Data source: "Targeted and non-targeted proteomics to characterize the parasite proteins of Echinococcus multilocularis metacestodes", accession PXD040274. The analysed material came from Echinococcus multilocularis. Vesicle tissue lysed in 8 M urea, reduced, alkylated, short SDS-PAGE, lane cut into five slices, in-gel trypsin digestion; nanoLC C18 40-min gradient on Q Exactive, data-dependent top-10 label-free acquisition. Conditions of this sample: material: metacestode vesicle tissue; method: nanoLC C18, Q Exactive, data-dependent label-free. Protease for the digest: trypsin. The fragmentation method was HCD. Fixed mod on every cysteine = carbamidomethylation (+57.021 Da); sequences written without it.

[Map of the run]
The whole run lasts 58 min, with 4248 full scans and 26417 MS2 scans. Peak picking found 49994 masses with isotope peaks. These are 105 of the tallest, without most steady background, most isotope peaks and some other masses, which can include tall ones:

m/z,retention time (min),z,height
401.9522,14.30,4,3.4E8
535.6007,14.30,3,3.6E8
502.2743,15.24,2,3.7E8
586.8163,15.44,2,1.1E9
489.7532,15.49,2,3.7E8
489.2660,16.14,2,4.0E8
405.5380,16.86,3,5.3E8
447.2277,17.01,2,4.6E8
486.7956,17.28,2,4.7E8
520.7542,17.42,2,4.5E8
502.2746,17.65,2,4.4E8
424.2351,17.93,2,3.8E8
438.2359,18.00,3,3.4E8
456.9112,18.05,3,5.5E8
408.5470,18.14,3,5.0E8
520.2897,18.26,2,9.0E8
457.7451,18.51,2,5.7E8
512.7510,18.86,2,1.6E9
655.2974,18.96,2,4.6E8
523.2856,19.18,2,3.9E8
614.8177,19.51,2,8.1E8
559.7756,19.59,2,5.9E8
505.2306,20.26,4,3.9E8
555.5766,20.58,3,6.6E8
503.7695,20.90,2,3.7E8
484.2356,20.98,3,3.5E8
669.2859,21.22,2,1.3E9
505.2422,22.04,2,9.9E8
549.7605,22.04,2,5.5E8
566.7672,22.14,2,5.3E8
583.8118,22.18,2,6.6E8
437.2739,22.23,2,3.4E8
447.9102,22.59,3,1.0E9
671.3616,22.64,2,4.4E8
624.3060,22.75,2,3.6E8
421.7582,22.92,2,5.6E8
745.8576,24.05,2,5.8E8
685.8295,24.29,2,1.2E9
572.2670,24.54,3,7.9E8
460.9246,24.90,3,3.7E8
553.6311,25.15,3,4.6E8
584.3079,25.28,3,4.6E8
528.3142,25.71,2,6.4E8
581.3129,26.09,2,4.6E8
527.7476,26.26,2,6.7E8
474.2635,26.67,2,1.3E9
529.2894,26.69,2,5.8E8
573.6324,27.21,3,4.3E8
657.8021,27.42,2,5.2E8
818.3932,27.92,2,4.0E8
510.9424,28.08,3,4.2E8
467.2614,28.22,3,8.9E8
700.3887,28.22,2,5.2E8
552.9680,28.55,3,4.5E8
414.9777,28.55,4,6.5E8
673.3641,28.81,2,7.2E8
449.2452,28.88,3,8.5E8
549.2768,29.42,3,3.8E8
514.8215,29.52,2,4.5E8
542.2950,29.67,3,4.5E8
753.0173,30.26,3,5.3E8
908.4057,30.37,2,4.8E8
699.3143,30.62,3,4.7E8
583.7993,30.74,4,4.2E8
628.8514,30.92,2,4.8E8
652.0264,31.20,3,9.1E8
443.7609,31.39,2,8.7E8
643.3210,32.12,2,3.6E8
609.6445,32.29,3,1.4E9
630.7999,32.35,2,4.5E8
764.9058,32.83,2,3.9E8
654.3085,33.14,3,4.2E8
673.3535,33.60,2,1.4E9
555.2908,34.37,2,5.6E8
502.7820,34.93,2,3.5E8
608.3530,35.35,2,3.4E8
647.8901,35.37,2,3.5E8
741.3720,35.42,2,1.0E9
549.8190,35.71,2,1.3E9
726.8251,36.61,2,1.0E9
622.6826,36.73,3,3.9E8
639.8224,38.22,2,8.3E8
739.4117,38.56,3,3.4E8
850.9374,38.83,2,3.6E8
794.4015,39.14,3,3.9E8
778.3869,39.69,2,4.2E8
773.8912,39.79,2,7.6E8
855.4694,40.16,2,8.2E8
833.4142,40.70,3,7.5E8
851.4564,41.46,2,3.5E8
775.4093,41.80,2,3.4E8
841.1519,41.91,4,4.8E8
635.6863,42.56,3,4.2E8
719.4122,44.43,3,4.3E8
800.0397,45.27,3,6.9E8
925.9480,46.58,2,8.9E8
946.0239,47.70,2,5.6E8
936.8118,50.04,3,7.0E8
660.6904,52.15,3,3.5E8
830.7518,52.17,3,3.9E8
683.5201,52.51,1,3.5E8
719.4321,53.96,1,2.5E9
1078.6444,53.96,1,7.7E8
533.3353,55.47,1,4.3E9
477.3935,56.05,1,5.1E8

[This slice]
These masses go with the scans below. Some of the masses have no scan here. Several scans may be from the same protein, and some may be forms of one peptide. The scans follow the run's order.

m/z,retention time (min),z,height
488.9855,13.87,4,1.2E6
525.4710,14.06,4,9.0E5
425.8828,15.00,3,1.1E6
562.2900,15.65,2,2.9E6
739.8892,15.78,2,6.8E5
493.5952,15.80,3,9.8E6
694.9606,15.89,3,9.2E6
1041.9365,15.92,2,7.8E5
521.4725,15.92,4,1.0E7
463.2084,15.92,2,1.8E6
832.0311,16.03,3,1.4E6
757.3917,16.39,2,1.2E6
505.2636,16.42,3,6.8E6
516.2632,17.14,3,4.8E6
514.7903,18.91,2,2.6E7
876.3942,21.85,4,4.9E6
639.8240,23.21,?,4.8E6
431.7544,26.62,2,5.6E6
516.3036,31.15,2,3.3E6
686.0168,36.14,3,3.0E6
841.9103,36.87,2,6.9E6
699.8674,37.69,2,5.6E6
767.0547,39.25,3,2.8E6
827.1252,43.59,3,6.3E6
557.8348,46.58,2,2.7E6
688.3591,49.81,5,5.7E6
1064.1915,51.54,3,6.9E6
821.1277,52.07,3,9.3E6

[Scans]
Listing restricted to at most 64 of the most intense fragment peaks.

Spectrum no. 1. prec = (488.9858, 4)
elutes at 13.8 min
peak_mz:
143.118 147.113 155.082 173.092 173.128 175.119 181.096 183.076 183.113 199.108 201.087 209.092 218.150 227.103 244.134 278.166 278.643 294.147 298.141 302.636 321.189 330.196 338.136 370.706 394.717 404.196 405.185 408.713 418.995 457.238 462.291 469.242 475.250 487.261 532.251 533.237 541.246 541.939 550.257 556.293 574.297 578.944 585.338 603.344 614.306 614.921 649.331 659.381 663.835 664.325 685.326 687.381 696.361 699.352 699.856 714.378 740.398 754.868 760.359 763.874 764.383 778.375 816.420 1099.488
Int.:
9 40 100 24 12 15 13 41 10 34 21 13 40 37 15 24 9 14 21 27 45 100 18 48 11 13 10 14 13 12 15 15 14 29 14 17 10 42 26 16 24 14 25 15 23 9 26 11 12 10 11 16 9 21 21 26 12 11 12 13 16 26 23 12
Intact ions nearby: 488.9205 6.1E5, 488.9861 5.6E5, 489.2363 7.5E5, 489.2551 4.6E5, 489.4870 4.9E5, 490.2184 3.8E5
Rank 1: EAEPEAVKDEDHKQEAK (high)
Source protein: Expressed conserved protein (EmuJ_000907000, A0A068YDP8)
Annotated peaks: 147.113: y1, 218.150: y2, 475.250: y4, 603.344: y5, 740.398: y6, 370.706: y6++, 1099.488: y9, 550.257: y9++, 614.306: y10++, 663.835: y11++, 699.352: y12++, 763.874: y13++, 541.939: y14+++, 201.087: b2, 457.238: y4-H2O, 585.338: y5-H2O, 754.868: y13-H2O++, 183.076: b2-H2O, 541.246: b10-NH3++, 173.092: a2, 298.141: internal-AEP, 699.856: y12++ isotope, 764.383: y13++ isotope
Likely co-fragmented peptide: RKSDSIEVQQM[+15.9949]K, charge 3, m/z 488.92; its peaks: 294.147: y2, 487.261: b4, 574.297: b5, 649.331: y5, 687.381: b6, 778.375: y6, 816.420: b7

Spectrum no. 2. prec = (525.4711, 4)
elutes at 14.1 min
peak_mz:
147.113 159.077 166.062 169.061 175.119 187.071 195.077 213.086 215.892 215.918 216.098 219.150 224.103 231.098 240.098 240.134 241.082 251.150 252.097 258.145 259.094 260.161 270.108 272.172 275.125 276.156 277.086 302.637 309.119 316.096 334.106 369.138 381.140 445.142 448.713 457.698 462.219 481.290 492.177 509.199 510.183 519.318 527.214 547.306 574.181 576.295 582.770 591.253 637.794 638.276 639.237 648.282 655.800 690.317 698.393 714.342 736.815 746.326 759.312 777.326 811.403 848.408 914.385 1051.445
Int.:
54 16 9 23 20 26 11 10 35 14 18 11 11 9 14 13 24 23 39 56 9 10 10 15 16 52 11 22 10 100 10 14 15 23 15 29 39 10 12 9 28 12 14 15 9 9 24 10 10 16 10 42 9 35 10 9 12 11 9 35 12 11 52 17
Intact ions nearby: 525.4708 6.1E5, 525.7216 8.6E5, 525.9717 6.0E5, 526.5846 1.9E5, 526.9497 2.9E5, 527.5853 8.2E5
Rank 1: EGM[+15.9949]EEQSQLHHEGEGEEK (high)
Source protein: Expressed conserved protein (EmuJ_000907000, A0A068YDP8)
Annotated peaks: 147.113: y1, 276.156: y2, 462.219: y4, 648.282: y6, 777.326: y7, 914.385: y8, 457.698: y8++, 1051.445: y9, 582.770: y10++, 690.317: y12++, 638.276: y16+++, 187.071: b2, 334.106: b3, 258.145: y2-H2O, 759.312: y7-H2O, 637.794: y11-H2O++, 169.061: b2-H2O, 270.108: b3-CH4SO, 316.096: b3-H2O, 445.142: b4-H2O, 574.181: b5-H2O, 159.077: a2, 216.098: internal-QS, 231.098: internal-EE-CO, 241.082: internal-EE-H2O, 251.150: internal-LH, 259.094: internal-EE, 275.125: internal-HH, 277.086: internal-M[+15.9949]E

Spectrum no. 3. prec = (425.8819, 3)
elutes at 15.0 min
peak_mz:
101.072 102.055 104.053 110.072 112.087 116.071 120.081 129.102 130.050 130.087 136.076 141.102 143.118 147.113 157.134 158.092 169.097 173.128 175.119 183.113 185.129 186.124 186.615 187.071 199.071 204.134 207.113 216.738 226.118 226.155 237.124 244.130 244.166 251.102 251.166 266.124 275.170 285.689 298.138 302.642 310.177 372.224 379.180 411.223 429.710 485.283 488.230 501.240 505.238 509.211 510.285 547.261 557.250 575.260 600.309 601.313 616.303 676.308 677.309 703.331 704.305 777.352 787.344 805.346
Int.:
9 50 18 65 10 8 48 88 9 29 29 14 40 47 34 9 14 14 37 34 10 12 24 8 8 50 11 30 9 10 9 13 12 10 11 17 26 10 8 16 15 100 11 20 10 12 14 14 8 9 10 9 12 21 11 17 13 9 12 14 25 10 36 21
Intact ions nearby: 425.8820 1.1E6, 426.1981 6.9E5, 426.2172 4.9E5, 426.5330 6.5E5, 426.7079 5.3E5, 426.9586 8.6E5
Rank 1: MREASETVPAGK (high)
Source protein: Glyoxylate reductase/hydroxypyruvate reductase (EmuJ_000332000, A0A068XTE4)
Annotated peaks: 147.113: y1, 204.134: y2, 275.170: y3, 372.224: y4, 186.615: y4++, 488.230: b4, 575.260: b5, 704.305: b6, 805.346: b7, 501.240: b9++, 129.102: y1-H2O, 130.087: y1-NH3, 186.124: y2-H2O, 557.250: b5-H2O, 787.344: b7-H2O, 676.308: a6, 777.352: a7, 226.118: internal-PAG, 102.055: Imm-E, 104.053: Imm-M, 112.087: Imm-R-NH3

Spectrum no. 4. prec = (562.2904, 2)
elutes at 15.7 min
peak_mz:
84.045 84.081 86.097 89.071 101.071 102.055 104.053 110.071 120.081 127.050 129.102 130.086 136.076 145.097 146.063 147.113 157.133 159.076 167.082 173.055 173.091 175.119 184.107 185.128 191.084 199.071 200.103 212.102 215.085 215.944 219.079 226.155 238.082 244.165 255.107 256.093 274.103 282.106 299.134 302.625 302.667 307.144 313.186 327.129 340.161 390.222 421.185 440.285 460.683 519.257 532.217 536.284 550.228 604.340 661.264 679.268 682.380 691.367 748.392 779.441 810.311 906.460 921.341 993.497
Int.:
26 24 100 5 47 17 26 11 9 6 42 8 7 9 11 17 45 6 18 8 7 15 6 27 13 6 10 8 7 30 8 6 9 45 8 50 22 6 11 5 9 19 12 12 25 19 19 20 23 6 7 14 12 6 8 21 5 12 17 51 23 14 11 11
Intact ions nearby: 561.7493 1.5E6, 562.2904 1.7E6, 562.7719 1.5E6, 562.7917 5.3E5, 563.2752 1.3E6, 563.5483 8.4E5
Rank 1: GDTAPNQPVPK (high)
Source protein: Citrate transport protein (EmuJ_000902600, A0A068YA31)
Annotated peaks: 147.113: y1, 244.165: y2, 440.285: y4, 682.380: y6, 779.441: y7, 390.222: y7++, 173.055: b2, 274.103: b3, 129.102: y1-H2O, 130.086: y1-NH3, 226.155: y2-H2O, 256.093: b3-H2O, 327.129: b4-H2O, 340.161: internal-PNQ, 536.284: internal-PNQPV, 84.045: Imm-Q-NH3, 84.081: Imm-K-NH3, 101.071: Imm-Q
Likely co-fragmented peptide: LAQMEENCK, charge 2, m/z 561.75; its peaks: 185.128: b2, 307.144: y2, 313.186: b3, 421.185: y3, 550.228: y4, 679.268: y5, 810.311: y6

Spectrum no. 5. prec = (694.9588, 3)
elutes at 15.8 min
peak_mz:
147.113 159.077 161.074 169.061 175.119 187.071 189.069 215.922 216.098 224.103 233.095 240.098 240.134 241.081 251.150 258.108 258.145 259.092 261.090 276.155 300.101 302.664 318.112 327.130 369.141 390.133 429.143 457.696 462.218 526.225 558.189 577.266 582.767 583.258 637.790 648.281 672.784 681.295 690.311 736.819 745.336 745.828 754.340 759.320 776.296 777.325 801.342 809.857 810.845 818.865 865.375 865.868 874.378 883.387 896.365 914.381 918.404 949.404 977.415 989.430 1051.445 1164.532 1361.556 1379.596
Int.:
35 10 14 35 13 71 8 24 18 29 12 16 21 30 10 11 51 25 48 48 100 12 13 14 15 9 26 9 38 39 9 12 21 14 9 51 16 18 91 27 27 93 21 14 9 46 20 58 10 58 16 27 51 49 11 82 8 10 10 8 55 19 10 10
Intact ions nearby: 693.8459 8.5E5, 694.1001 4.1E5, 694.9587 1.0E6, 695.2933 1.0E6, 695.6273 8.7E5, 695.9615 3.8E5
Relative to scan 2, the neutral mass is about 16.00 Da lighter. Recurring here: scan 2's y4, y6, y7, y8, y8++, y9, y10++ and y12++. Shifted by that mass: that scan's b3 to 318.112.
Rank 1: EGMEEQSQLHHEGEGEEK (high)
Source protein: Expressed conserved protein (EmuJ_000907000, A0A068YDP8)
Annotated peaks: 147.113: y1, 276.155: y2, 462.218: y4, 648.281: y6, 777.325: y7, 914.381: y8, 457.696: y8++, 1051.445: y9, 526.225: y9++, 1164.532: y10, 582.767: y10++, 690.311: y12++, 754.340: y13++, 818.865: y14++, 883.387: y15++, 977.415: y17++, 187.071: b2, 318.112: b3, 258.145: y2-H2O, 759.320: y7-H2O, 896.365: y8-H2O, 637.790: y11-H2O++, 745.336: y13-H2O++, 745.828: y13-NH3++, 809.857: y14-H2O++, 874.378: y15-H2O++, 169.061: b2-H2O, 300.101: b3-H2O, 429.143: b4-H2O, 558.189: b5-H2O, 159.077: a2, 161.074: internal-GM-CO, 189.069: internal-GM, 216.098: internal-QS, 233.095: internal-ME-CO, 240.098: internal-EQ-H2O, 241.081: internal-EE-H2O, 251.150: internal-LH, 258.108: internal-EQ, 259.092: internal-EE, 261.090: internal-ME, 390.133: internal-MEE

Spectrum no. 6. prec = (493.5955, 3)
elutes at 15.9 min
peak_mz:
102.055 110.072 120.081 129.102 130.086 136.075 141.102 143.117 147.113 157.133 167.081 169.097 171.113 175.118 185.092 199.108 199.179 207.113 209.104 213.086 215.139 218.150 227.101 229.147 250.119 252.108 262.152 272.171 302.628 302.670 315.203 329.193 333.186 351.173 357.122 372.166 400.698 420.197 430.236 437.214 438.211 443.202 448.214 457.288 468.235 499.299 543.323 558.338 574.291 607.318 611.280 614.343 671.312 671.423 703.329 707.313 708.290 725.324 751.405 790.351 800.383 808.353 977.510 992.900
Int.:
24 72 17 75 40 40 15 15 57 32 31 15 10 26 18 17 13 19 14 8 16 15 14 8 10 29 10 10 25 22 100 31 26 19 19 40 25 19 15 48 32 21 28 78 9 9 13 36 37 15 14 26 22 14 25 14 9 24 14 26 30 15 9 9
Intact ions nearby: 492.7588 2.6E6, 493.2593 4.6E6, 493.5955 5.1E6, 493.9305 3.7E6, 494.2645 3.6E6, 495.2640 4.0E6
Rank 1: HNVSPDGTLTPGRK (high)
Source protein: Citrate transport protein (EmuJ_000902600, A0A068YA31)
Annotated peaks: 147.113: y1, 457.288: y4, 229.147: y4++, 558.338: y5, 671.423: y6, 614.343: y12++, 252.108: b2, 351.173: b3, 438.211: b4, 707.313: b7, 808.353: b8, 129.102: y1-H2O, 130.086: y1-NH3, 420.197: b4-H2O, 790.351: b8-H2O, 110.072: Imm-H

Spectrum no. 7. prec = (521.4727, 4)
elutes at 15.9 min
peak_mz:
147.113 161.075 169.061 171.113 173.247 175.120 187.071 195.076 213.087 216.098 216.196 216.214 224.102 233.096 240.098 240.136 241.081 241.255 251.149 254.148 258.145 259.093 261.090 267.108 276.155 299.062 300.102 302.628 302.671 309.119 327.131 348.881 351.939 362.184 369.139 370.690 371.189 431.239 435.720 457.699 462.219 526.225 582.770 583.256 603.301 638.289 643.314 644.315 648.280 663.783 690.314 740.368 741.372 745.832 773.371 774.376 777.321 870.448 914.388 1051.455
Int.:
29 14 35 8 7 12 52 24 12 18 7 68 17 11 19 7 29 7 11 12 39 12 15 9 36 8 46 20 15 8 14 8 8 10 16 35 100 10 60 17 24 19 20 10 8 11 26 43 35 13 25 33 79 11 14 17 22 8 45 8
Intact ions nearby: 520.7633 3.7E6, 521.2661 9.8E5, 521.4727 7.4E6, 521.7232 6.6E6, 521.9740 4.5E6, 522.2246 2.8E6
The same neutral mass as scan 5, at another charge and at about the same time. The peaks in common include that scan's y6, y7, y8, y8++, y9, y9++, y10++ and y12++.
Rank 1: EGMEEQSQLHHEGEGEEK (high)
Source protein: Expressed conserved protein (EmuJ_000907000, A0A068YDP8)
Annotated peaks: 147.113: y1, 276.155: y2, 462.219: y4, 648.280: y6, 777.321: y7, 914.388: y8, 457.699: y8++, 1051.455: y9, 526.225: y9++, 582.770: y10++, 690.314: y12++, 187.071: b2, 258.145: y2-H2O, 638.289: y11-NH3++, 745.832: y13-NH3++, 169.061: b2-H2O, 300.102: b3-H2O

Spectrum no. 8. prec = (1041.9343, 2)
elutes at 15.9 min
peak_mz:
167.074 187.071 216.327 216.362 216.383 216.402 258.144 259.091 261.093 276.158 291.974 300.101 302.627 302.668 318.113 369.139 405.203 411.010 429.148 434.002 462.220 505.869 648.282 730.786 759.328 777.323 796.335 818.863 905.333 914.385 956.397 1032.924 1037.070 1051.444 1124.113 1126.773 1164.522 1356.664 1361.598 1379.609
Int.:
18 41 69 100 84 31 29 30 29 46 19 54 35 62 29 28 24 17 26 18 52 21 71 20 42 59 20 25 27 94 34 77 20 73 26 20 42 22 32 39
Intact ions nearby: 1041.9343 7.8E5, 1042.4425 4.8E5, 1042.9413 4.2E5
Same neutral mass as scan 5, in a different charge state and at about the same time. Shared peaks include that scan's y2, y4, y6, y7, y8, y9, y10 and y14++.
Rank 1: EGMEEQSQLHHEGEGEEK (high)
Source protein: Expressed conserved protein (EmuJ_000907000, A0A068YDP8)
Annotated peaks: 276.158: y2, 405.203: y3, 462.220: y4, 648.282: y6, 777.323: y7, 914.385: y8, 1051.444: y9, 1164.522: y10, 1379.609: y12, 818.863: y14++, 187.071: b2, 318.113: b3, 258.144: y2-H2O, 1361.598: y12-H2O, 300.101: b3-H2O, 429.148: b4-H2O, 1032.924: parent-H2O++, 259.091: internal-EE

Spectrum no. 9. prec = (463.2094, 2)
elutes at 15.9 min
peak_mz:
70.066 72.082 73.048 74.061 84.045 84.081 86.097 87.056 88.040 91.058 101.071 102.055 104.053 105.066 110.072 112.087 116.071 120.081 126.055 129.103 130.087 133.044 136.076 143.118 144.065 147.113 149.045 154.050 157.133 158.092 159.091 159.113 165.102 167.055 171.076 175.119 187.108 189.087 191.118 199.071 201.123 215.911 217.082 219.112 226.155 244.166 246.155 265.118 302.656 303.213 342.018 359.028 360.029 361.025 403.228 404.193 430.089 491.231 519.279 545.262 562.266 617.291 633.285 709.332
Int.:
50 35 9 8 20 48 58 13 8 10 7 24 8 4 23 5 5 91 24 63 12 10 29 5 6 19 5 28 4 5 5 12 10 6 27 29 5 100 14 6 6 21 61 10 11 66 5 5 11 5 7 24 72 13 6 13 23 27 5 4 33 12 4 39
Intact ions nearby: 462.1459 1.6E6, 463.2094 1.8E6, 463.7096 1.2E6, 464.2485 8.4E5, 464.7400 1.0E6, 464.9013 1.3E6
Rank 1: SEFASCPK (high)
Source protein: Synaptic glycoprotein sc2 (EmuJ_001150000, A0A068YFZ0)
Annotated peaks: 147.113: y1, 244.166: y2, 404.193: y3, 491.231: y4, 562.266: y5, 709.332: y6, 217.082: b2, 129.103: y1-H2O, 130.087: y1-NH3, 226.155: y2-H2O, 199.071: b2-H2O, 189.087: a2, 70.066: Imm-P, 84.045: Imm-E-H2O, 84.081: Imm-K-NH3, 102.055: Imm-E, 120.081: Imm-F, 133.044: Imm-C(cam)

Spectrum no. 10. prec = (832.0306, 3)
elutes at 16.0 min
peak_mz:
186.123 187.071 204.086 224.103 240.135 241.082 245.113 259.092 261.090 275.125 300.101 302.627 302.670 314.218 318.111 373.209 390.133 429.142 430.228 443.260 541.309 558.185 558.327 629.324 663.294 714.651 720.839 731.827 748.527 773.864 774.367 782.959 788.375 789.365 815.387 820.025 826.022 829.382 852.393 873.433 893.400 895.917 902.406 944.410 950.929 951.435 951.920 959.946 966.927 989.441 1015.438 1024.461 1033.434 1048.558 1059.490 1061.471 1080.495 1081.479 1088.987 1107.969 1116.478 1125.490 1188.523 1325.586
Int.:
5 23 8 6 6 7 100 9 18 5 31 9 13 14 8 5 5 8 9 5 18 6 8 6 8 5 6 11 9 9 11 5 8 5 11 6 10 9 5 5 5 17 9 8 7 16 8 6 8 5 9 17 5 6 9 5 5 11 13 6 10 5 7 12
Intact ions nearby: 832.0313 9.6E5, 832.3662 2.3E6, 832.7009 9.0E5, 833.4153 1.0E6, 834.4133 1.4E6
Against scan 7, this peptide measures about 411.21 Da heavier. Recurring here: scan 7's b2. Moved by the same mass: that scan's y1 to 558.327 (y5 here), y4 to 873.433 (y8 here), y6 to 1059.490 (y10 here), y7 to 1188.523 (y11 here), y8 to 1325.586 (y12 here).
Rank 1: EGMEEQSQLHHEGEGEEKGKPE (high)
Source protein: Expressed conserved protein (EmuJ_000907000, A0A068YDP8)
Annotated peaks: 245.113: y2, 373.209: y3, 430.228: y4, 558.327: y5, 873.433: y8, 1059.490: y10, 1188.523: y11, 1325.586: y12, 663.294: y12++, 731.827: y13++, 788.375: y14++, 852.393: y15++, 895.917: y16++, 959.946: y17++, 1024.461: y18++, 1088.987: y19++, 187.071: b2, 318.111: b3, 1125.490: b20++, 950.929: y17-H2O++, 951.435: y17-NH3++, 1080.495: y19-NH3++, 300.101: b3-H2O, 429.142: b4-H2O, 558.185: b5-H2O, 1116.478: b20-H2O++, 826.022: parent-H2O+++, 186.123: internal-KG, 241.082: internal-EE-H2O, 259.092: internal-EE, 261.090: internal-ME, 275.125: internal-HH, 314.218: internal-KGK, 390.133: internal-MEE, 443.260: internal-EKGK

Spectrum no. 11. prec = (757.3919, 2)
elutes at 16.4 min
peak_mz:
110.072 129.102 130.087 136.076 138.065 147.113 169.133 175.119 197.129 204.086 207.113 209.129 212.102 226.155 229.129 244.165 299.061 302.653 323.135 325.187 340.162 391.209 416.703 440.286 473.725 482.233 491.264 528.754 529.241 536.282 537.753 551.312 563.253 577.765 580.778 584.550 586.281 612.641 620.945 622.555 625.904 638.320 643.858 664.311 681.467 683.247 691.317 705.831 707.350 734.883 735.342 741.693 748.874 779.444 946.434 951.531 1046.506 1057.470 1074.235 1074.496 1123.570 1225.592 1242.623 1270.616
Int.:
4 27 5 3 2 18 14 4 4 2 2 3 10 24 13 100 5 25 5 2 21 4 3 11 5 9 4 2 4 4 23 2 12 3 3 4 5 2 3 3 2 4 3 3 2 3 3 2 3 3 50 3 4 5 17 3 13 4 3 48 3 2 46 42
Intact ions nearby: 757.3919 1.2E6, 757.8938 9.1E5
Relative to scan 4, this peptide measures about 390.20 Da heavier. Recurring here: scan 4's y1, y2, y4 and y7. Moved by the same mass: scan 4's b2 to 563.253 (b5 here), b3 to 664.311 (b6 here).
Rank 1: AYRGDTAPNQPVPK (high)
Source protein: Citrate transport protein (EmuJ_000902600, A0A068YA31)
Annotated peaks: 147.113: y1, 244.165: y2, 440.286: y4, 779.444: y7, 951.531: y9, 1123.570: y11, 391.209: b3, 563.253: b5, 664.311: b6, 735.342: b7, 416.703: b8++, 946.434: b9, 473.725: b9++, 1074.496: b10, 537.753: b10++, 586.281: b11++, 1270.616: b12, 129.102: y1-H2O, 130.087: y1-NH3, 226.155: y2-H2O, 551.312: y5-NH3, 1057.470: b10-NH3, 528.754: b10-H2O++, 529.241: b10-NH3++, 577.765: b11-NH3++, 207.113: a2, 707.350: a7, 1046.506: a10, 1242.623: a12, 748.874: parent-NH3++, 169.133: internal-PV-CO, 197.129: internal-PV, 212.102: internal-PN, 325.187: internal-QPV, 340.162: internal-PNQ, 536.282: internal-PNQPV, 136.076: Imm-Y

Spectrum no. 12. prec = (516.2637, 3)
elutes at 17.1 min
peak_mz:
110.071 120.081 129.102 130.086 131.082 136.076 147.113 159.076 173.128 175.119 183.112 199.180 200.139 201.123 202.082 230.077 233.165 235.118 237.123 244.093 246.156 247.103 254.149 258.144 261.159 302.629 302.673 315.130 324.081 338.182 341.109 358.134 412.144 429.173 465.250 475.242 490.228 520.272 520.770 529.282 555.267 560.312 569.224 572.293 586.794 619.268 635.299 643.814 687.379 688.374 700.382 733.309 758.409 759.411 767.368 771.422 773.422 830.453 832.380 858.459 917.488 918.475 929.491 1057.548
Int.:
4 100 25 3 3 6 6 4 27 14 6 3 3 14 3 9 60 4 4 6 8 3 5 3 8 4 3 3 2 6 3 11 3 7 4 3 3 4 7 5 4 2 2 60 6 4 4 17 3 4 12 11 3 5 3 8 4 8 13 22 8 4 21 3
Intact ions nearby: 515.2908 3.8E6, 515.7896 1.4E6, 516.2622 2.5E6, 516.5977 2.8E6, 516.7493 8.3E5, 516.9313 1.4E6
Rank 1: FINDQASAKPHYR (high)
Source protein: Citrate transport protein (EmuJ_000902600, A0A068YA31)
Annotated peaks: 175.119: y1, 338.182: y2, 475.242: y3, 572.293: y4, 700.382: y5, 771.422: y6, 858.459: y7, 929.491: y8, 465.250: y8++, 1057.548: y9, 529.282: y9++, 586.794: y10++, 643.814: y11++, 261.159: b2, 490.228: b4, 555.267: y4-NH3, 520.272: y9-H2O++, 520.770: y9-NH3++, 635.299: y11-NH3++, 233.165: a2, 131.082: internal-AS-CO, 159.076: internal-AS, 200.139: internal-AK, 202.082: internal-ND-CO, 230.077: internal-ND, 235.118: internal-PH, 244.093: internal-DQ, 315.130: internal-DQA, 358.134: internal-NDQ, 429.173: internal-NDQA, 110.071: Imm-H, 120.081: Imm-F, 136.076: Imm-Y

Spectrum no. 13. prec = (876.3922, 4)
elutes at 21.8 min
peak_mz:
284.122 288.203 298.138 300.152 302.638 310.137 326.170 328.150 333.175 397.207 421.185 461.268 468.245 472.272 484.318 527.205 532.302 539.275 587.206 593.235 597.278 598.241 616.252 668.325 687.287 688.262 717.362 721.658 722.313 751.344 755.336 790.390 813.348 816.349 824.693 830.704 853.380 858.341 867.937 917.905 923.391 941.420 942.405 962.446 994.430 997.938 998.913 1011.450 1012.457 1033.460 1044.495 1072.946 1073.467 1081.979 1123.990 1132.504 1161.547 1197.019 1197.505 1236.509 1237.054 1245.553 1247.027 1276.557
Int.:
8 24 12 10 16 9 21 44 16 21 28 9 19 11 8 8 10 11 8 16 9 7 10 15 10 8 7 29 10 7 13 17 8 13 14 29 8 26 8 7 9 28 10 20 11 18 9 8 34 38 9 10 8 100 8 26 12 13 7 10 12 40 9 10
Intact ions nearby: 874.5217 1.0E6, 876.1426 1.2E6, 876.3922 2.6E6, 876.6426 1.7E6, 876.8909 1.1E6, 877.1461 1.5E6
Rank 1: APEVAAETDGAPETPACEETAQDKAGDEEAKGEK picked at isotope +1 (high)
Source protein: Expressed conserved protein (EmuJ_000907000, A0A068YDP8)
Annotated peaks: 333.175: y3, 461.268: y4, 532.302: y5, 790.390: y7, 962.446: y9, 1033.460: y10, 853.380: y16++, 917.905: y17++, 997.938: y18++, 1081.979: y20++, 721.658: y20+++, 1132.504: y21++, 755.336: y21+++, 1197.019: y22++, 1245.553: y23++, 830.704: y23+++, 298.138: b3, 397.207: b4, 468.245: b5, 539.275: b6, 668.325: b7, 941.420: b10, 1012.457: b11, 1073.467: y20-NH3++, 1123.990: y21-NH3++, 1237.054: y23-NH3++, 994.430: b11-H2O, 310.137: internal-PET-H2O, 326.170: internal-PEV, 328.150: internal-PET, 688.262: internal-PACEET

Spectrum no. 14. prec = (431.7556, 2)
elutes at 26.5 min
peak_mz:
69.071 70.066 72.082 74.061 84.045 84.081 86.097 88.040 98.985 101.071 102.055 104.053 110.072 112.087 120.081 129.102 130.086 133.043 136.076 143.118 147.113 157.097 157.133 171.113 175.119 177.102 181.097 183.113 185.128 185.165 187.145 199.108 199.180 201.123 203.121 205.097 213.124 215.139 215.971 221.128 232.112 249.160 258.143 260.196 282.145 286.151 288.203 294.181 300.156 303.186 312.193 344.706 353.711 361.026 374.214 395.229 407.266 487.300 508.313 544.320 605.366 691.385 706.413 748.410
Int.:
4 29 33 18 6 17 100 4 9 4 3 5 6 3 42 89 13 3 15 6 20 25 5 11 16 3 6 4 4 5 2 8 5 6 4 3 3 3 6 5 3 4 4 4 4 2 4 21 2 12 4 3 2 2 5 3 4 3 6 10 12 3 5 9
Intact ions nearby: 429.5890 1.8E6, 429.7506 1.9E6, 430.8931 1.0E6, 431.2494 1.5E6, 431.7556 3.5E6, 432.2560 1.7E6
Rank 1: GVTPTIFK (high)
Source protein: Citrate transport protein (EmuJ_000902600, A0A068YA31)
Annotated peaks: 147.113: y1, 294.181: y2, 407.266: y3, 508.313: y4, 605.366: y5, 303.186: y5++, 706.413: y6, 353.711: y6++, 157.097: b2, 258.143: b3, 130.086: y1-NH3, 344.706: y6-H2O++, 129.102: a2, 171.113: internal-TP-CO, 181.097: internal-TP-H2O, 183.113: internal-VT-H2O, 187.145: internal-TI-CO, 199.108: internal-TP, 201.123: internal-VT, 215.139: internal-TI, 282.145: internal-TPT-H2O, 300.156: internal-TPT, 312.193: internal-PTI, 70.066: Imm-P, 72.082: Imm-V, 74.061: Imm-T, 84.081: Imm-K-NH3, 86.097: Imm-L/I, 120.081: Imm-F

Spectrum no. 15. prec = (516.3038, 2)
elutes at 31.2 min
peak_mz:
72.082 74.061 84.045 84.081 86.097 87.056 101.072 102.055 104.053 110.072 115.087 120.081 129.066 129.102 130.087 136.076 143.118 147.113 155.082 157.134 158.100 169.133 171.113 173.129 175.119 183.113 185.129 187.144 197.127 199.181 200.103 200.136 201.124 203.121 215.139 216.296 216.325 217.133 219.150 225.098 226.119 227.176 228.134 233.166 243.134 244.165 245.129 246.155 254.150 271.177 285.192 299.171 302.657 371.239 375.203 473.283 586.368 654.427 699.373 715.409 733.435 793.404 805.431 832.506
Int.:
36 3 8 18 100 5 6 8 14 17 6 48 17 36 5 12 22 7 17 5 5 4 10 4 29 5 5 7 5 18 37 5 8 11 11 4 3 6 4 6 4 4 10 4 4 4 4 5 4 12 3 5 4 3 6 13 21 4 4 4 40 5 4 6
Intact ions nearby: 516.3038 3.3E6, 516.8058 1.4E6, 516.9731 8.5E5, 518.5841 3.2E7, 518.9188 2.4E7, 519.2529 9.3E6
Rank 1: AGAVFINIAR (high)
Source protein: Glyoxylate reductase/hydroxypyruvate reductase (EmuJ_000332000, A0A068XTE4)
Annotated peaks: 175.119: y1, 246.155: y2, 473.283: y4, 586.368: y5, 733.435: y6, 832.506: y7, 129.066: b2, 200.103: b3, 299.171: b4, 101.072: a2, 271.177: a4, 143.118: internal-AV-CO, 157.134: internal-IA-CO, 171.113: internal-AV, 185.129: internal-IA, 228.134: internal-IN, 375.203: internal-FIN, 72.082: Imm-V, 86.097: Imm-L/I, 87.056: Imm-N, 120.081: Imm-F

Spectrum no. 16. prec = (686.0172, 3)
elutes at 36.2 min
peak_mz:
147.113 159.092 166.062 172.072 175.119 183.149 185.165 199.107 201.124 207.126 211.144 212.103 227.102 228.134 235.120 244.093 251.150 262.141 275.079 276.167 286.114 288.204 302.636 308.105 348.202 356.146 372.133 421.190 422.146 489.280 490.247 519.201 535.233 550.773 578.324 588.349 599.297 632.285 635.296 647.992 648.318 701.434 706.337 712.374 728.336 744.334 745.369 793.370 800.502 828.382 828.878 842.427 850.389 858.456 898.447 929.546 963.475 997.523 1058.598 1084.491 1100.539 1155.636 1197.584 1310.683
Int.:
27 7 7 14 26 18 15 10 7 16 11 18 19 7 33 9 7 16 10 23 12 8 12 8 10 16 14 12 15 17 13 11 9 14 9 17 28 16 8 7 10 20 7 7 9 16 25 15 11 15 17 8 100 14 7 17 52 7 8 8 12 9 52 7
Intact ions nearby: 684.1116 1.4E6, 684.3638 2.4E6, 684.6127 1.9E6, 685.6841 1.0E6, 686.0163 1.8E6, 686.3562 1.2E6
Rank 1: LPNCFILPHIGSATEETR picked at isotope +1 (high)
Source protein: Glyoxylate reductase/hydroxypyruvate reductase (EmuJ_000332000, A0A068XTE4)
Annotated peaks: 175.119: y1, 276.167: y2, 635.296: y5, 706.337: y6, 793.370: y7, 850.389: y8, 963.475: y9, 1100.539: y10, 550.773: y10++, 1197.584: y11, 599.297: y11++, 712.374: y13++, 647.992: y17+++, 211.144: b2, 632.285: b5, 745.369: b6, 858.456: b7, 183.149: a2, 207.126: internal-PH-CO, 212.103: internal-PN, 235.120: internal-PH, 251.150: internal-HI, 275.079: internal-NC, 308.105: internal-CF, 348.202: internal-LPH, 372.133: internal-PNC, 421.190: internal-CFI, 422.146: internal-NCF, 519.201: internal-PNCF, 535.233: internal-NCFI

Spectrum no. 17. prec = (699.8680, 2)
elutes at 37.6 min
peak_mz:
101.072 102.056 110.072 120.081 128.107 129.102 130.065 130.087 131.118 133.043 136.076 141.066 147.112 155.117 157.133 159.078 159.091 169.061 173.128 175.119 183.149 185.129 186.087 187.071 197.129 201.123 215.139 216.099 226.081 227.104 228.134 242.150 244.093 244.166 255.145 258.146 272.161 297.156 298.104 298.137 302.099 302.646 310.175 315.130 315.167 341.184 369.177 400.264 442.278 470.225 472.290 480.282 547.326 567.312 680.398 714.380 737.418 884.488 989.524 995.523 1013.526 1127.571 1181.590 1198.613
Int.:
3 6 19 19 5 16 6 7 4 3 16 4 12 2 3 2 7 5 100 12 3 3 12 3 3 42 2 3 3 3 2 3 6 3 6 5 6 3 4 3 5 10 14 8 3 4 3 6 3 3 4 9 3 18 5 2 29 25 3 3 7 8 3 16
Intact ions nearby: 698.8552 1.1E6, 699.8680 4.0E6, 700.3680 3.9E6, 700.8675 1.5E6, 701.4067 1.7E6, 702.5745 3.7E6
Rank 1: SIANEFGLSGLYK (high)
Source protein: Citrate transport protein (EmuJ_000902600, A0A068YA31)
Annotated peaks: 147.112: y1, 310.175: y2, 480.282: y4, 567.312: y5, 680.398: y6, 737.418: y7, 884.488: y8, 1013.526: y9, 1127.571: y10, 1198.613: y11, 201.123: b2, 272.161: b3, 129.102: y1-H2O, 130.087: y1-NH3, 995.523: y9-H2O, 1181.590: y11-NH3, 369.177: b4-NH3, 173.128: a2, 244.166: a3, 157.133: internal-IA-CO, 185.129: internal-IA, 186.087: internal-AN, 216.099: internal-NE-CO, 226.081: internal-NE-H2O, 244.093: internal-NE, 258.146: internal-GLS, 315.130: internal-ANE, 315.167: internal-GLSG, 102.056: Imm-E, 120.081: Imm-F, 136.076: Imm-Y

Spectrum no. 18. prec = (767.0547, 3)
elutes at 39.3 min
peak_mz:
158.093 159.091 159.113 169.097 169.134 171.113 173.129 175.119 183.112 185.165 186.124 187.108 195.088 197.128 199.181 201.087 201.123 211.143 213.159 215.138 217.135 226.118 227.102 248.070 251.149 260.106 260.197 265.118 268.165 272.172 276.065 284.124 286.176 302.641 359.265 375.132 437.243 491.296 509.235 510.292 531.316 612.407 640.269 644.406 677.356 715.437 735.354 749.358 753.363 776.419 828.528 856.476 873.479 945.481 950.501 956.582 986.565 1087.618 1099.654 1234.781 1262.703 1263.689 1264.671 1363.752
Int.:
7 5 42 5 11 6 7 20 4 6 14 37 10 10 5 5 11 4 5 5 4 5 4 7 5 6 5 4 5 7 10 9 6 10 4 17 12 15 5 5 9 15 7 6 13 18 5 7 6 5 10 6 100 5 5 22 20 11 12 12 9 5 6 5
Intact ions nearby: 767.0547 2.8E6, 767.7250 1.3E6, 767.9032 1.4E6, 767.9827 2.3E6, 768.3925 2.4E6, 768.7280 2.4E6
Rank 1: SVVCDVGSMTYLLPVADTSKR picked at isotope +1 (high)
Source protein: Ester hydrolase C11orf54 (EmuJ_000699900, A0A068Y3Y1)
Annotated peaks: 175.119: y1, 491.296: y4, 677.356: y6, 776.419: y7, 873.479: y8, 437.243: y8++, 986.565: y9, 1099.654: y10, 1262.703: y11, 1363.752: y12, 187.108: b2, 286.176: b3, 158.093: y1-NH3, 169.097: b2-H2O, 268.165: b3-H2O, 159.113: a2, 169.134: internal-PV-CO, 171.113: internal-VA, 197.128: internal-PV, 211.143: internal-LP, 248.070: internal-CD-CO, 260.106: internal-VC, 265.118: internal-TY, 276.065: internal-CD, 375.132: internal-VCD

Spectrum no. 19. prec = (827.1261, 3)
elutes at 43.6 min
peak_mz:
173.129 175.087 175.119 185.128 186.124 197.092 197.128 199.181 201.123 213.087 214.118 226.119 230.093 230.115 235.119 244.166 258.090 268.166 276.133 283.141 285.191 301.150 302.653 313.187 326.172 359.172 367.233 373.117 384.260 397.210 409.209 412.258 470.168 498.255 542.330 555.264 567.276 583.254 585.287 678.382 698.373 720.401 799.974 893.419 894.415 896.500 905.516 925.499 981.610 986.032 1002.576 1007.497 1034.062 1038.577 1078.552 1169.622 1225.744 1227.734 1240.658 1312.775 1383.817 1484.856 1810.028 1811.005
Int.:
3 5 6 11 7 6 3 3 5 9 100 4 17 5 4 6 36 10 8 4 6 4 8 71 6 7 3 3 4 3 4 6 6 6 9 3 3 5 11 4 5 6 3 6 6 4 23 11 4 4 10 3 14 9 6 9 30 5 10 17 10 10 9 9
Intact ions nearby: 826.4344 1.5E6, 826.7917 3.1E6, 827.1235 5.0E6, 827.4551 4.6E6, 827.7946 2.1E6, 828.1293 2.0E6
Rank 1: VNVVPCPDLTASPFGLLRPGLAGK picked at isotope +1 (fairly high)
Source protein: Ester hydrolase C11orf54 (EmuJ_000699900, A0A068Y3Y1)
Annotated peaks: 542.330: y6, 981.610: y10, 1225.744: y12, 1312.775: y13, 1383.817: y14, 1484.856: y15, 1810.028: y18, 905.516: y18++, 1034.062: y20++, 214.118: b2, 313.187: b3, 412.258: b4, 896.500: y18-H2O++, 197.092: b2-NH3, 186.124: a2, 285.191: a3, 384.260: a4, 185.128: internal-LA, 197.128: internal-VP, 213.087: internal-PD, 258.090: internal-PC, 268.166: internal-PGL, 326.172: internal-PDL, 373.117: internal-CPD, 470.168: internal-PCPD, 498.255: internal-PDLTA, 583.254: internal-PCPDL, 585.287: internal-PDLTAS

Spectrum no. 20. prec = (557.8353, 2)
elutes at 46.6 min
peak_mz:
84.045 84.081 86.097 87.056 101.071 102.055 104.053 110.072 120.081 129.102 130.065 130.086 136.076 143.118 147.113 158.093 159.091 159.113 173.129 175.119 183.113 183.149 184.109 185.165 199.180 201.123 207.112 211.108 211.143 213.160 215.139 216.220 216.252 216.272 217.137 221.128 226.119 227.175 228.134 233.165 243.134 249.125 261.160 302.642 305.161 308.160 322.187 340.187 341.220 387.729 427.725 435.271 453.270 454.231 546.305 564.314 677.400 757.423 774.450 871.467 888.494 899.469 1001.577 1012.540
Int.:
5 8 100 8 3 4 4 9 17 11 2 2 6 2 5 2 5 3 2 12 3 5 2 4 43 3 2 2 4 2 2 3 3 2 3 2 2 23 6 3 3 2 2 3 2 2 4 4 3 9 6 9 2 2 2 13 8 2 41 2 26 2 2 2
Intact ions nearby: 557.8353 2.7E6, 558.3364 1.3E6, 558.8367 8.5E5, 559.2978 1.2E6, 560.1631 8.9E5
Rank 1: LLNPLELFR (high)
Source protein: Major facilitator superfamily domain containing protein (EmuJ_000201300, A0A087W0J5)
Annotated peaks: 175.119: y1, 322.187: y2, 435.271: y3, 564.314: y4, 677.400: y5, 774.450: y6, 387.729: y6++, 888.494: y7, 1001.577: y8, 227.175: b2, 341.220: b3, 158.093: y1-NH3, 305.161: y2-NH3, 546.305: y4-H2O, 757.423: y6-NH3, 871.467: y7-NH3, 199.180: a2, 183.149: internal-PL-CO, 211.143: internal-PL, 215.139: internal-LE-CO, 228.134: internal-LN, 233.165: internal-LF-CO, 243.134: internal-LE, 261.160: internal-LF, 340.187: internal-PLE, 453.270: internal-PLEL, 454.231: internal-NPLE, 84.045: Imm-E-H2O, 86.097: Imm-L/I, 87.056: Imm-N, 102.055: Imm-E, 120.081: Imm-F

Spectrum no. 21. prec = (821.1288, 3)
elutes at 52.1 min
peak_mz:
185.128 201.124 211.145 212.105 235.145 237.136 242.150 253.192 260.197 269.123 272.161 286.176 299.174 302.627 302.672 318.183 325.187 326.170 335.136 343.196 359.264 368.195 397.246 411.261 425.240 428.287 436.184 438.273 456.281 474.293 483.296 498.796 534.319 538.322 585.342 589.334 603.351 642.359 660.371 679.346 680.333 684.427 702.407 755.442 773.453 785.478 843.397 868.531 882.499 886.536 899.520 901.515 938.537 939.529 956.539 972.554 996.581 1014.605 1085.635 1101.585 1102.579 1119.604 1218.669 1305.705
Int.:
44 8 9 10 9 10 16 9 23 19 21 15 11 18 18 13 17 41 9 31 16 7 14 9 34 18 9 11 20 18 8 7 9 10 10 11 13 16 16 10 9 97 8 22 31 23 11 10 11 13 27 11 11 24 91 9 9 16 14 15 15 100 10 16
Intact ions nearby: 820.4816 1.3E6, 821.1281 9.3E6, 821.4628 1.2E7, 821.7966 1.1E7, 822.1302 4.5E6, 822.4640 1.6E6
Rank 1: ALTGLFGIIAGAASVYGNTPLDVIK (high)
Source protein: Citrate transport protein (EmuJ_000902600, A0A068YA31)
Annotated peaks: 260.197: y2, 359.264: y3, 474.293: y4, 684.427: y6, 785.478: y7, 899.520: y8, 956.539: y9, 1119.604: y10, 1218.669: y11, 1305.705: y12, 901.515: y18++, 185.128: b2, 286.176: b3, 343.196: b4, 456.281: b5, 603.351: b6, 660.371: b7, 773.453: b8, 886.536: b9, 1014.605: b11, 1085.635: b12, 882.499: y8-NH3, 938.537: y9-H2O, 1101.585: y10-H2O, 1102.579: y10-NH3, 325.187: b4-H2O, 438.273: b5-H2O, 585.342: b6-H2O, 642.359: b7-H2O, 755.442: b8-H2O, 868.531: b9-H2O, 996.581: b11-H2O, 428.287: a5, 211.145: internal-PL, 242.150: internal-IAG, 272.161: internal-LTG, 318.183: internal-GLF, 326.170: internal-PLD, 335.136: internal-YGN, 425.240: internal-PLDV, 436.184: internal-YGNT, 538.322: internal-PLDVI

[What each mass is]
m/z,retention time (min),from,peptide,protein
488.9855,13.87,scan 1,EAEPEAVKDEDHKQEAK,Expressed conserved protein (A0A068YDP8)
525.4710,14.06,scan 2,EGM[+15.9949]EEQSQLHHEGEGEEK,Expressed conserved protein (A0A068YDP8)
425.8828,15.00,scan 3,MREASETVPAGK,Glyoxylate reductase/hydroxypyruvate reductase (A0A068XTE4)
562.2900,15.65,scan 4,GDTAPNQPVPK,Citrate transport protein (A0A068YA31)
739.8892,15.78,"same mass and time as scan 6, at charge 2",HNVSPDGTLTPGRK,Citrate transport protein (A0A068YA31)
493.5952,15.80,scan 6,HNVSPDGTLTPGRK,Citrate transport protein (A0A068YA31)
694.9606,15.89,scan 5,EGMEEQSQLHHEGEGEEK,Expressed conserved protein (A0A068YDP8)
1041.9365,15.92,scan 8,EGMEEQSQLHHEGEGEEK,Expressed conserved protein (A0A068YDP8)
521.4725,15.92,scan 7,EGMEEQSQLHHEGEGEEK,Expressed conserved protein (A0A068YDP8)
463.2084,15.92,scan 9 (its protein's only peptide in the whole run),SEFASCPK,Synaptic glycoprotein sc2 (A0A068YFZ0) (rests on one peptide)
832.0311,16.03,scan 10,EGMEEQSQLHHEGEGEEKGKPE,Expressed conserved protein (A0A068YDP8)
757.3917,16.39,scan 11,AYRGDTAPNQPVPK,Citrate transport protein (A0A068YA31)
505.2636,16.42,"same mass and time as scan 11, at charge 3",AYRGDTAPNQPVPK,Citrate transport protein (A0A068YA31)
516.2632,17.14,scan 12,FINDQASAKPHYR,Citrate transport protein (A0A068YA31)
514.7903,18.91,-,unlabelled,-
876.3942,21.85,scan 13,APEVAAETDGAPETPACEETAQDKAGDEEAKGEK picked at isotope +1,Expressed conserved protein (A0A068YDP8)
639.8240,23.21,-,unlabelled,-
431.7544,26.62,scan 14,GVTPTIFK,Citrate transport protein (A0A068YA31)
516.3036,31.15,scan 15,AGAVFINIAR,Glyoxylate reductase/hydroxypyruvate reductase (A0A068XTE4)
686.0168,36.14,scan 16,LPNCFILPHIGSATEETR picked at isotope +1,Glyoxylate reductase/hydroxypyruvate reductase (A0A068XTE4)
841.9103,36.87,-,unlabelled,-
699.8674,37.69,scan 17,SIANEFGLSGLYK,Citrate transport protein (A0A068YA31)
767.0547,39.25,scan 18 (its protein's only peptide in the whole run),SVVCDVGSMTYLLPVADTSKR picked at isotope +1,Ester hydrolase C11orf54 (A0A068Y3Y1) (rests on one peptide)
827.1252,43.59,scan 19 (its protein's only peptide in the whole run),VNVVPCPDLTASPFGLLRPGLAGK picked at isotope +1,Ester hydrolase C11orf54 (A0A068Y3Y1) (rests on one peptide)
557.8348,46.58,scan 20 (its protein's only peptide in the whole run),LLNPLELFR,Major facilitator superfamily domain containing protein (A0A087W0J5) (rests on one peptide)
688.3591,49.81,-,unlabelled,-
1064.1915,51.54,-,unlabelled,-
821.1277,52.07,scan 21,ALTGLFGIIAGAASVYGNTPLDVIK,Citrate transport protein (A0A068YA31)

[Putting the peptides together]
- Scans 1, 2, 5, 7, 8, 10 and 13: 4 peptides of Expressed conserved protein (EmuJ_000907000, A0A068YDP8). These scans cover residues 8-41 and 103-141 of its 141 residues.
- Scans 3, 15 and 16: 3 peptides of Glyoxylate reductase/hydroxypyruvate reductase (EmuJ_000332000, A0A068XTE4). These scans cover residues 120-131, 241-250 and 294-311 of its 339 residues.
- Scans 4, 6, 11, 12, 14, 17 and 21: 7 peptides of Citrate transport protein (EmuJ_000902600, A0A068YA31). These scans cover residues 97-110, 136-148, 156-176 and 197-235 of its 305 residues.
- Scans 18 and 19: 2 peptides of Ester hydrolase C11orf54 (EmuJ_000699900, A0A068Y3Y1). These scans cover residues 36-80 of its 311 residues.